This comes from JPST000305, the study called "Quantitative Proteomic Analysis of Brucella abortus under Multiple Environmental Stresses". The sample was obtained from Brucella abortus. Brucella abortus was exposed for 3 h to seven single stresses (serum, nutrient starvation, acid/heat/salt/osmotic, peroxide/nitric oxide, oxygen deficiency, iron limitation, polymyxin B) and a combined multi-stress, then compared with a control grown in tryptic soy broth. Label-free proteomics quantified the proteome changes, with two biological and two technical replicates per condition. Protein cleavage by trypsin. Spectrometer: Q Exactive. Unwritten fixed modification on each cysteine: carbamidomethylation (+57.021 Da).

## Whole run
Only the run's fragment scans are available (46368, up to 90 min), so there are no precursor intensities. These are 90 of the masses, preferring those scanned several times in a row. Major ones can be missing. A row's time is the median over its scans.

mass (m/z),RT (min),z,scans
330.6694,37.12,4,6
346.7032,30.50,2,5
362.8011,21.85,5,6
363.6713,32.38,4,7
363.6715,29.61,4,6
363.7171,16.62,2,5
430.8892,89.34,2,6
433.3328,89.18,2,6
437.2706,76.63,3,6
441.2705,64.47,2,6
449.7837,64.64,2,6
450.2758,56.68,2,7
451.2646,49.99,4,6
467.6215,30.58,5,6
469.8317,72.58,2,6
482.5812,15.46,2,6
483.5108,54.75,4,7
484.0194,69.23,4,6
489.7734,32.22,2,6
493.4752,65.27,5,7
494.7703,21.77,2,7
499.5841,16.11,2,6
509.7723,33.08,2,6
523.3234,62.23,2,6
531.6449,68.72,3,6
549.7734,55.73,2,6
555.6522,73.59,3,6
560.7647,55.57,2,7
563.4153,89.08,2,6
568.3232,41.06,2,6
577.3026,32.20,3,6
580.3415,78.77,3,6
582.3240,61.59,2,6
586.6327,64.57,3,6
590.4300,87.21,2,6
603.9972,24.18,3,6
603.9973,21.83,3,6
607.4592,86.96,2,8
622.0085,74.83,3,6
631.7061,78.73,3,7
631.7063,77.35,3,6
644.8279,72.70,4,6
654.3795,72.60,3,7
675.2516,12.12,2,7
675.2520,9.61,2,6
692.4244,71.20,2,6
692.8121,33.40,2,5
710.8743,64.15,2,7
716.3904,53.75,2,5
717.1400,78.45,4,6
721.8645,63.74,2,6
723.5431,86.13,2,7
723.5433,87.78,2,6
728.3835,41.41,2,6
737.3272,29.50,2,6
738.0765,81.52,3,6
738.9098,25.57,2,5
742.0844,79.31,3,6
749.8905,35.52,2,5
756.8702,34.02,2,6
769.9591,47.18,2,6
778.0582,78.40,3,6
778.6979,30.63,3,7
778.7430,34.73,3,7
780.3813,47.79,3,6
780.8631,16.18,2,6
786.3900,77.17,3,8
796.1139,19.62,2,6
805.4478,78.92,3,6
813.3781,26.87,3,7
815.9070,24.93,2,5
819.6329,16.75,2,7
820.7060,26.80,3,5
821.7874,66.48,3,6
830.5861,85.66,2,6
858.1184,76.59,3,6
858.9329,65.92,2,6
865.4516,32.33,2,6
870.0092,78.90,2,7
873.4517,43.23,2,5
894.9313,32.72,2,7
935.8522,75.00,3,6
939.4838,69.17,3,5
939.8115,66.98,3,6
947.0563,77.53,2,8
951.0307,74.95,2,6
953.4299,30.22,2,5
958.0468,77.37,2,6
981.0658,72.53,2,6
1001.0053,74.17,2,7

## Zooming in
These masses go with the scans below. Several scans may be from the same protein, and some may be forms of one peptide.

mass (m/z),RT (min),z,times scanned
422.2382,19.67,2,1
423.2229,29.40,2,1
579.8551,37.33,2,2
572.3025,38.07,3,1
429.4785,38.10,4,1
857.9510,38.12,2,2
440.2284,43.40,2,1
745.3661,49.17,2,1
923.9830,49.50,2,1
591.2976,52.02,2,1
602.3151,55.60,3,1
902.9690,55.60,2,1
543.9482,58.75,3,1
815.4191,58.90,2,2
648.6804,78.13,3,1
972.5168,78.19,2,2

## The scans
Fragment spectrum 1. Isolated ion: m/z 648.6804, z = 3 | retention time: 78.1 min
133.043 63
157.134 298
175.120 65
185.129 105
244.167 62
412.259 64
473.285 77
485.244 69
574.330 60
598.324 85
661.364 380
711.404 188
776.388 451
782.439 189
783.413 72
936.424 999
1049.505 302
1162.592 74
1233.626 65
Possible sequences:
  AIGEAGVLALICDSTNALR (0.99)
Matched peaks: 175.12 (y1); 473.29 (y4); 574.33 (y5); 661.36 (y6); 776.39 (y7); 936.42 (y8); 1049.51 (y9); 1162.59 (y10); 1233.63 (y11); 185.13 (b2); 598.32 (b7); 711.40 (b8); 782.44 (b9); 157.13 (a2); 133.04 (immonium C(cam))

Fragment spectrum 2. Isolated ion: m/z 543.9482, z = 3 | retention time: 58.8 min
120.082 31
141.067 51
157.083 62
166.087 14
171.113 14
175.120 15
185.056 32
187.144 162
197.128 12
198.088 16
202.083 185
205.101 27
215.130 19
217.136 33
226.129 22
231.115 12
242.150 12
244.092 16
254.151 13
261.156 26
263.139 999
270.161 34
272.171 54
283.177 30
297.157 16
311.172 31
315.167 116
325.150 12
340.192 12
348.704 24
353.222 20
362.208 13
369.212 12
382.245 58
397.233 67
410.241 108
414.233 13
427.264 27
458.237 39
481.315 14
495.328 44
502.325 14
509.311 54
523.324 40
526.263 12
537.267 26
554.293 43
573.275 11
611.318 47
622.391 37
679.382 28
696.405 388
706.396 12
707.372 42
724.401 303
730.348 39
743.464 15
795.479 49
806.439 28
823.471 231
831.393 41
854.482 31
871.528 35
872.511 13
Possible sequences:
  ENVVMILTGSQGEPR (0.90)
Matched peaks: 175.12 (y1); 272.17 (y2); 458.24 (y4); 730.35 (y7); 831.39 (y8); 244.09 (b2); 573.28 (b5); 325.15 (b3-H2O); 315.17 (a3)

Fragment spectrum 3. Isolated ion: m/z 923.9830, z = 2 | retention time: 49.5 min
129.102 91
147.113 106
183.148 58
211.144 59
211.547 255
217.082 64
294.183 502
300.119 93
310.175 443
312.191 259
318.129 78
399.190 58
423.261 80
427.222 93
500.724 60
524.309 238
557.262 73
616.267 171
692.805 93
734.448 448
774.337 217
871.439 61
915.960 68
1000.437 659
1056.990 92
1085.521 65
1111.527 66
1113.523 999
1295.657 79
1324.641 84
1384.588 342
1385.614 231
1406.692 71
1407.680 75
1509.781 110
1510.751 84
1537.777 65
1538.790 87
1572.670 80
Possible sequences:
  RQSEDSAPEIPITIYK (0.99)
Matched peaks: 147.11 (y1); 310.18 (y2); 423.26 (y3); 524.31 (y4); 734.45 (y6); 616.27 (b5); 774.34 (b7); 1000.44 (b9); 500.72 (b9^2); 1113.52 (b10); 557.26 (b10^2); 1537.78 (b14); 129.10 (y1-H2O); 1406.69 (b13-H2O); 1407.68 (b13-NH3); 1085.52 (a10); 183.15 (internal-IP-CO); 211.14 (internal-IP); 217.08 (internal-SE); 294.18 (internal-PIT-H2O); 312.19 (internal-PIT); 1538.79 (b14 13C)

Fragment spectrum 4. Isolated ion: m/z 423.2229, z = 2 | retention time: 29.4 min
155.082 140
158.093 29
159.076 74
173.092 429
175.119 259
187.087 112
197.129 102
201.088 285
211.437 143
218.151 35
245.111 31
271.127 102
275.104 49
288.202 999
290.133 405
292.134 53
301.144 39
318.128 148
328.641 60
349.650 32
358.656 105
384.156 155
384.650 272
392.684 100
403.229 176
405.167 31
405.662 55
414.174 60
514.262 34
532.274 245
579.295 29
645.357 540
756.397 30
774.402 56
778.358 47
Possible sequences:
  AELEDIR (0.99)
Matched peaks: 175.12 (y1); 288.20 (y2); 403.23 (y3); 532.27 (y4); 645.36 (y5); 774.40 (y6); 201.09 (b2); 158.09 (y1-NH3); 514.26 (y4-H2O); 756.40 (y6-H2O); 173.09 (a2)

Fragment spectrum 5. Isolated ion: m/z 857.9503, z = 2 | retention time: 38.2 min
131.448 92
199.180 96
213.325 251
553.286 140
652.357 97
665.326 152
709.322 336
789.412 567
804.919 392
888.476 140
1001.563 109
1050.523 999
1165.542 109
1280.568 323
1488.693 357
Possible sequences:
  IIGDEDALVHVSGHPR (0.90)
Matched peaks: 553.29 (y5); 652.36 (y6); 789.41 (y7); 888.48 (y8); 1001.56 (y9); 1488.69 (y14); 199.18 (a2)

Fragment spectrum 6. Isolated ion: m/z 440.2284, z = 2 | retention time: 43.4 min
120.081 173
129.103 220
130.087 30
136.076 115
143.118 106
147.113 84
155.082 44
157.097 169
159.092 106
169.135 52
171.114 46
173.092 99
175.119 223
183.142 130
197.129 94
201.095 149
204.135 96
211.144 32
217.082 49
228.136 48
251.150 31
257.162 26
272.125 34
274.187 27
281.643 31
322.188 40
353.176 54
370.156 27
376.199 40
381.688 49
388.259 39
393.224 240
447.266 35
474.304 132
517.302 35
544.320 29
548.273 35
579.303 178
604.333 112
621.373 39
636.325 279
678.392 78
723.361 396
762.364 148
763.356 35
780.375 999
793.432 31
Possible sequences:
  VGSGWAFR (0.99)
Matched peaks: 175.12 (y1); 322.19 (y2); 393.22 (y3); 579.30 (y4); 636.33 (y5); 723.36 (y6); 780.38 (y7); 157.10 (b2); 376.20 (y3-NH3); 281.64 (y4-NH3^2); 353.18 (y6-H2O^2); 762.36 (y7-H2O); 763.36 (y7-NH3); 381.69 (y7-H2O^2); 129.10 (a2); 120.08 (immonium F); 159.09 (immonium W)

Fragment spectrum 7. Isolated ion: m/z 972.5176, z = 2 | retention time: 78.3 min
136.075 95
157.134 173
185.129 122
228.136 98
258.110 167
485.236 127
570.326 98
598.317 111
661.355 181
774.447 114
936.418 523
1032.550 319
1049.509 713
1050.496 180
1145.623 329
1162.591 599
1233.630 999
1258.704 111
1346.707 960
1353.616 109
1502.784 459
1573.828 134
Same neutral mass as scan 1, at another charge and at about the same time. Recurring here: that scan's b2, b7, y6, y8, y9, y10 and y11.
Possible sequences:
  AIGEAGVLALICDSTNALR (0.99)
Matched peaks: 661.36 (y6); 936.42 (y8); 1049.51 (y9); 1162.59 (y10); 1233.63 (y11); 1346.71 (y12); 1502.78 (y14); 1573.83 (y15); 185.13 (b2); 598.32 (b7); 157.13 (a2); 570.33 (a7); 228.14 (internal-AGV); 258.11 (internal-GEA)

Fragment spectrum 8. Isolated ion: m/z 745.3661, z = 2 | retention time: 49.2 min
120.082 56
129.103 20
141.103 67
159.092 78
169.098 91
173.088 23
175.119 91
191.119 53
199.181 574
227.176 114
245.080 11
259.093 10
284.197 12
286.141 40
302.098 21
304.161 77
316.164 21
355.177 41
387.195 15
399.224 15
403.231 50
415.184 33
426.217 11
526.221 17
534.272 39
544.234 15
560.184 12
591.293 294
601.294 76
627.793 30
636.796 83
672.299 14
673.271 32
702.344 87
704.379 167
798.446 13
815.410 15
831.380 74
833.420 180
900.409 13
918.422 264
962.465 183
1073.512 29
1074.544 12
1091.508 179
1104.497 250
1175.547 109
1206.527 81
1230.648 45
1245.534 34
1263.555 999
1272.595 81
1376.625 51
Possible sequences:
  LIGDEEEIGMVER (0.99)
Matched peaks: 175.12 (y1); 304.16 (y2); 403.23 (y3); 534.27 (y4); 591.29 (y5); 704.38 (y6); 833.42 (y7); 962.47 (y8); 1091.51 (y9); 1206.53 (y10); 1263.56 (y11); 227.18 (b2); 284.20 (b3); 399.22 (b4); 815.41 (y7-H2O); 1245.53 (y11-H2O); 199.18 (a2); 259.09 (internal-EE); 286.14 (internal-IGD); 302.10 (internal-GDE); 415.18 (internal-IGDE)
Apparently also in the isolation window: AFPAWSETPAEER, charge 2, m/z 745.85; its peaks: 316.16 (b3); 601.29 (y5); 702.34 (y6); 831.38 (y7); 918.42 (y8); 1104.50 (y9); 1272.60 (y11)

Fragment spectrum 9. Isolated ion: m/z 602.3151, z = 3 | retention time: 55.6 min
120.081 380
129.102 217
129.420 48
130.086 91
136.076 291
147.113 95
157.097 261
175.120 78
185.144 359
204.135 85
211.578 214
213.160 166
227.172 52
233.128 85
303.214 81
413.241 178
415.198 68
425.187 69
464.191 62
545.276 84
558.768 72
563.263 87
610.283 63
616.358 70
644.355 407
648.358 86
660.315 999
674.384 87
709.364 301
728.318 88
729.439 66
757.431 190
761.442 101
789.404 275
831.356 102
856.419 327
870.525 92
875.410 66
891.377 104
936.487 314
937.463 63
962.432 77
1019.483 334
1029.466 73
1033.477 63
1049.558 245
Possible sequences:
  IVEAIVFASSQPVCER (0.99)
Matched peaks: 175.12 (y1); 464.19 (y3); 563.26 (y4); 660.32 (y5); 875.41 (y7); 962.43 (y8); 1033.48 (y9); 213.16 (b2); 413.24 (b4); 120.08 (immonium F)

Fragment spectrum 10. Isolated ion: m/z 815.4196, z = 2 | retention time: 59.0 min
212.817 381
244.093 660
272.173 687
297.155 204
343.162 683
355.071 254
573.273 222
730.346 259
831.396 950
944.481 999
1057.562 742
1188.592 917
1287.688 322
The same neutral mass as scan 2, at another charge and at about the same time. Shared peaks include scan 2's b2, b5, y2, y7 and y8.
Possible sequences:
  ENVVMILTGSQGEPR (0.99)
Matched peaks: 272.17 (y2); 730.35 (y7); 831.40 (y8); 944.48 (y9); 1057.56 (y10); 1188.59 (y11); 1287.69 (y12); 244.09 (b2); 343.16 (b3); 573.27 (b5)

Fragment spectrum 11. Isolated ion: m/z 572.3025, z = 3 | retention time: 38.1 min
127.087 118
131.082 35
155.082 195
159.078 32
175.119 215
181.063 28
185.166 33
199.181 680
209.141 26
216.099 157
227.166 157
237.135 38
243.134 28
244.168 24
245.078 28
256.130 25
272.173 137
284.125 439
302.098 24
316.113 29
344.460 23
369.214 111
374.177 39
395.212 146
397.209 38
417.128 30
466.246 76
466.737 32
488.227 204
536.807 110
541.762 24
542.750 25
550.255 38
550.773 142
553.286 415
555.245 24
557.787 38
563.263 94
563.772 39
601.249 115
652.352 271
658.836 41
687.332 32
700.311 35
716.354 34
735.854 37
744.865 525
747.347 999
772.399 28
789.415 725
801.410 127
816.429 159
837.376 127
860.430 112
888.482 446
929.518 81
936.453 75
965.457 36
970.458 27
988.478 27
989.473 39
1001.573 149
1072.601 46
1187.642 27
Same neutral mass as scan 5, at another charge and at about the same time. Recurring here: that scan's y5, y6, y7, y8 and y9.
Possible sequences:
  IIGDEDALVHVSGHPR (0.99)
Matched peaks: 175.12 (y1); 272.17 (y2); 466.25 (y4); 553.29 (y5); 652.35 (y6); 789.42 (y7); 395.21 (y7^2); 888.48 (y8); 1001.57 (y9); 1072.60 (y10); 536.81 (y10^2); 1187.64 (y11); 658.84 (y12^2); 716.35 (y13^2); 744.87 (y14^2); 801.41 (y15^2); 735.85 (y14-H2O^2); 199.18 (a2); 209.14 (internal-VH-CO); 237.14 (internal-VH); 245.08 (internal-DE); 302.10 (internal-GDE); 316.11 (internal-EDA); 417.13 (internal-GDED)

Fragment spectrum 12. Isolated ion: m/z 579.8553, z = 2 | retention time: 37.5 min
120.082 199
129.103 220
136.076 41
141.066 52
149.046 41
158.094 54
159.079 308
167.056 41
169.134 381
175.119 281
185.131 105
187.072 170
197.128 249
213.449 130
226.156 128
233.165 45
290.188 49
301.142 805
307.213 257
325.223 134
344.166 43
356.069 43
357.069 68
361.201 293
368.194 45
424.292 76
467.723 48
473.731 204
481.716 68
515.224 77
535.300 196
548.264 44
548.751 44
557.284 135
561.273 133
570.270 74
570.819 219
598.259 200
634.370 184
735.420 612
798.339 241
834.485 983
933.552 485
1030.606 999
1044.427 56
Possible sequences:
  KPVVTVFVNR (0.99)
Matched peaks: 175.12 (y1); 535.30 (y4); 634.37 (y5); 735.42 (y6); 834.49 (y7); 933.55 (y8); 1030.61 (y9); 226.16 (b2); 325.22 (b3); 424.29 (b4); 158.09 (y1-NH3); 307.21 (b3-H2O); 169.13 (internal-PV-CO); 197.13 (internal-PV); 120.08 (immonium F)

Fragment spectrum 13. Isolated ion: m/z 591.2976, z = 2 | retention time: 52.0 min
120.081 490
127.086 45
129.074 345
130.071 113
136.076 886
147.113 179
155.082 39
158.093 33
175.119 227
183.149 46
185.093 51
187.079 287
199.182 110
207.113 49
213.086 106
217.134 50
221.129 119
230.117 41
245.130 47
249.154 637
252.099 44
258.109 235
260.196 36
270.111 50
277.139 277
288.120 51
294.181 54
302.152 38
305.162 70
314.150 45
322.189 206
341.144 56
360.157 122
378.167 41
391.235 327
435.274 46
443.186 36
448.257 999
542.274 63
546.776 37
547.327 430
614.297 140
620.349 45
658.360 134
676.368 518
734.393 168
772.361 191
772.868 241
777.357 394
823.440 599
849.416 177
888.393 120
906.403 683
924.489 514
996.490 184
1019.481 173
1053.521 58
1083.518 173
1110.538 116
Possible sequences:
  AGETFEVGPFK (0.99)
Matched peaks: 147.11 (y1); 294.18 (y2); 391.24 (y3); 448.26 (y4); 547.33 (y5); 676.37 (y6); 823.44 (y7); 924.49 (y8); 1053.52 (y9); 1110.54 (y10); 258.11 (b3); 658.36 (y6-H2O); 546.78 (y10-H2O^2); 341.14 (b4-H2O); 230.12 (a3); 127.09 (internal-GP-CO); 155.08 (internal-GP); 217.13 (internal-PF-CO); 245.13 (internal-PF); 270.11 (internal-GET-H2O); 288.12 (internal-GET); 302.15 (internal-GPF); 360.16 (internal-ETF-H2O); 378.17 (internal-ETF); 120.08 (immonium F)
Apparently also in the isolation window: YLEYYEFR, charge 2, m/z 591.78; its peaks: 175.12 (y1); 322.19 (y2); 614.30 (y4); 777.36 (y5); 906.40 (y6); 1019.48 (y7)

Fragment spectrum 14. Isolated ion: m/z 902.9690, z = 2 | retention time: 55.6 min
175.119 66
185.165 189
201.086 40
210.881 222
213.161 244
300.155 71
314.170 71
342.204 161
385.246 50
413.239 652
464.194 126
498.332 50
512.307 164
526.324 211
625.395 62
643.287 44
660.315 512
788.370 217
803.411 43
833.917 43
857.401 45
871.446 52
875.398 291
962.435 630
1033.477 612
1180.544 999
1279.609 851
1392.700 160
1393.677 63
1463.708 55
The same neutral mass as scan 9, in a different charge state and at about the same time. Shared peaks include scan 9's b2, b4, y1, y3, y5, y7, y8 and y9.
Possible sequences:
  IVEAIVFASSQPVCER (0.99)
Matched peaks: 175.12 (y1); 464.19 (y3); 660.32 (y5); 788.37 (y6); 875.40 (y7); 962.44 (y8); 1033.48 (y9); 1180.54 (y10); 1279.61 (y11); 1392.70 (y12); 1463.71 (y13); 213.16 (b2); 342.20 (b3); 413.24 (b4); 526.32 (b5); 625.40 (b6); 643.29 (y5-NH3); 857.40 (y7-H2O); 185.17 (a2); 385.25 (a4); 498.33 (a5); 201.09 (internal-EA); 300.16 (internal-VEA); 314.17 (internal-EAI)

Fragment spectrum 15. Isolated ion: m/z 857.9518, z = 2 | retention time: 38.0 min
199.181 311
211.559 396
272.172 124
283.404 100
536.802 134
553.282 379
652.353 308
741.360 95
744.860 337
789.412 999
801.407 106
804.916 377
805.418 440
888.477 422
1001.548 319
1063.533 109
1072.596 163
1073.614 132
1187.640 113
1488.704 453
The same precursor as scan 5 and at about the same time. Shared peaks include scan 5's y5, y6, y7, y8, y9 and y14.
Possible sequences:
  IIGDEDALVHVSGHPR (0.99)
Matched peaks: 272.17 (y2); 553.28 (y5); 652.35 (y6); 789.41 (y7); 888.48 (y8); 1001.55 (y9); 1072.60 (y10); 536.80 (y10^2); 1187.64 (y11); 1488.70 (y14); 744.86 (y14^2); 801.41 (y15^2); 1063.53 (b10); 199.18 (a2)

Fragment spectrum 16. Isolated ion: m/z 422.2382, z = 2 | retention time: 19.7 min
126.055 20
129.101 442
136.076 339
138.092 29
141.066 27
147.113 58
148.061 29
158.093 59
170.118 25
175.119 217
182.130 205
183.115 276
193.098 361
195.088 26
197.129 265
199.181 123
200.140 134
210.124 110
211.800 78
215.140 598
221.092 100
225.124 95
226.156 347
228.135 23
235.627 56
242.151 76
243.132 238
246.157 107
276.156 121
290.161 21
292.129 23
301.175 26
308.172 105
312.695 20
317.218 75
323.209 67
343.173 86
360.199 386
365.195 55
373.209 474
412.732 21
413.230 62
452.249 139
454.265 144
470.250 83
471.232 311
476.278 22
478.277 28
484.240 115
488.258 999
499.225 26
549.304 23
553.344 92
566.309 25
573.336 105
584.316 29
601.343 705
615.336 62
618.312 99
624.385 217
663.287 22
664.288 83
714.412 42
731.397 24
Possible sequences:
  ELIQNAR (0.99)
Matched peaks: 175.12 (y1); 246.16 (y2); 360.20 (y3); 488.26 (y4); 601.34 (y5); 301.18 (y5^2); 243.13 (b2); 158.09 (y1-NH3); 343.17 (y3-NH3); 470.25 (y4-H2O); 471.23 (y4-NH3); 584.32 (y5-NH3); 225.12 (b2-H2O); 215.14 (a2); 413.23 (parent-H2O^2); 242.15 (internal-IQ)
Apparently also in the isolation window: GYAVHGIK, charge 2, m/z 422.74; its peaks: 147.11 (y1); 221.09 (b2); 292.13 (b3); 317.22 (y3); 553.34 (y5); 624.39 (y6)

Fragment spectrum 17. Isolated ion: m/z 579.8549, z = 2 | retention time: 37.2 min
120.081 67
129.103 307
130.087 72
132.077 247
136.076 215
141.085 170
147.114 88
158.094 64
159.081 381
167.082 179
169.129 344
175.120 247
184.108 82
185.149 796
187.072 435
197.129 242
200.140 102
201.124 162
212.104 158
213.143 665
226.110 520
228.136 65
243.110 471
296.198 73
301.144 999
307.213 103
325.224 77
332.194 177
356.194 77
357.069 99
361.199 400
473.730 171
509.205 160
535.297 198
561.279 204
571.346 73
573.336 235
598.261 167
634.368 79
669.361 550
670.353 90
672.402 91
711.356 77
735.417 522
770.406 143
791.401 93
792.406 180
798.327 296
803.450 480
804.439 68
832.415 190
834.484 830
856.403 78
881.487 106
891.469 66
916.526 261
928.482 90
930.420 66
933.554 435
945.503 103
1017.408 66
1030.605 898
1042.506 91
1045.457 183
The same precursor as scan 12 and at about the same time. The peaks in common include scan 12's b3, y1, y4, y5, y6, y7, y8 and y9.
Possible sequences:
  KPVVTVFVNR (0.99)
Matched peaks: 175.12 (y1); 535.30 (y4); 634.37 (y5); 735.42 (y6); 834.48 (y7); 933.55 (y8); 1030.61 (y9); 325.22 (b3); 158.09 (y1-NH3); 916.53 (y8-NH3); 307.21 (b3-H2O); 571.35 (parent-NH3^2); 296.20 (internal-PVV); 120.08 (immonium F)
Apparently also in the isolation window: NQIMVLQGQK, charge 2, m/z 579.82; its peaks: 147.11 (y1); 243.11 (b2); 332.19 (y3); 356.19 (b3); 573.34 (y5); 672.40 (y6); 803.45 (y7)

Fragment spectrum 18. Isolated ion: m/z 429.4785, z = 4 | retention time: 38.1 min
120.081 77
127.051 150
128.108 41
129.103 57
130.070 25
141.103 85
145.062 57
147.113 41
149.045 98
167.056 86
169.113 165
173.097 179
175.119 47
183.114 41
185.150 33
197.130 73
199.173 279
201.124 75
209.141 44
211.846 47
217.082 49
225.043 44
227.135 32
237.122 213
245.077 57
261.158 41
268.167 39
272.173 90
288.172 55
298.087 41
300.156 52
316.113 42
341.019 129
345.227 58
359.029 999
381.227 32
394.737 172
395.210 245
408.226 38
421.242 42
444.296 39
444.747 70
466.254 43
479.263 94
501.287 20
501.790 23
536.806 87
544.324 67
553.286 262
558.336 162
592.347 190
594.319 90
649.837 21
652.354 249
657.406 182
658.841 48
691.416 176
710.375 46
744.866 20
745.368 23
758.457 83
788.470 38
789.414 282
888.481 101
Same neutral mass as scan 11, at another charge and at about the same time. The peaks in common include scan 11's y5, y6, y7, y7^2, y8, y10^2, y12^2 and y14^2.
Possible sequences:
  IIGDEDALVHVSGHPR (0.99)
Matched peaks: 175.12 (y1); 272.17 (y2); 466.25 (y4); 553.29 (y5); 652.35 (y6); 789.41 (y7); 395.21 (y7^2); 888.48 (y8); 444.75 (y8^2); 501.29 (y9^2); 536.81 (y10^2); 594.32 (y11^2); 658.84 (y12^2); 744.87 (y14^2); 649.84 (y12-H2O^2); 300.16 (internal-DAL); 316.11 (internal-EDA); 501.79 (y9^2 13C); 745.37 (y14^2 13C)

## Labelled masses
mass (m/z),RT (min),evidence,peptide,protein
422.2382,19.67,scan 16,ELIQNAR,Metallo-beta-lactamase family protein (Q57DT6)
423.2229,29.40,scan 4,AELEDIR,Segregation and condensation protein B (Q57DM6)
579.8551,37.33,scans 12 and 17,KPVVTVFVNR,Metallo-beta-lactamase family protein (Q57DT6)
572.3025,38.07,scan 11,IIGDEDALVHVSGHPR,Metallo-beta-lactamase family protein (Q57DT6)
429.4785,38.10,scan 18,IIGDEDALVHVSGHPR,Metallo-beta-lactamase family protein (Q57DT6)
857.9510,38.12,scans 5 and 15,IIGDEDALVHVSGHPR,Metallo-beta-lactamase family protein (Q57DT6)
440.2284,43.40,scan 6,VGSGWAFR,Segregation and condensation protein B (Q57DM6)
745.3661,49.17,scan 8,LIGDEEEIGMVER,Metallo-beta-lactamase family protein (Q57DT6)
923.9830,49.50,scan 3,RQSEDSAPEIPITIYK,Metallo-beta-lactamase family protein (Q57DT6)
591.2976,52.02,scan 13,AGETFEVGPFK,Metallo-beta-lactamase family protein (Q57DT6)
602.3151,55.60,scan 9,IVEAIVFASSQPVCER,Segregation and condensation protein B (Q57DM6)
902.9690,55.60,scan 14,IVEAIVFASSQPVCER,Segregation and condensation protein B (Q57DM6)
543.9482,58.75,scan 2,ENVVMILTGSQGEPR,Metallo-beta-lactamase family protein (Q57DT6)
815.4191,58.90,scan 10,ENVVMILTGSQGEPR,Metallo-beta-lactamase family protein (Q57DT6)
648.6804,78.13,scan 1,AIGEAGVLALICDSTNALR,Metallo-beta-lactamase family protein (Q57DT6)
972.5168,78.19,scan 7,AIGEAGVLALICDSTNALR,Metallo-beta-lactamase family protein (Q57DT6)

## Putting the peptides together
- Scans 1, 2, 3, 5, 7, 8, 10, 11, 12, 13, 15, 16, 17 and 18: 8 peptides of Metallo-beta-lactamase family protein (BruAb1_0831, Q57DT6). These scans cover residues 112-138, 188-206, 222-228, 295-309, 359-374, 448-460 and 547-556 of its 558 residues.
- Scans 4, 6, 9 and 14: 3 peptides of Segregation and condensation protein B (BruAb1_0893, Q57DM6). These scans cover residues 35-50, 83-90 and 129-135 of its 241 residues.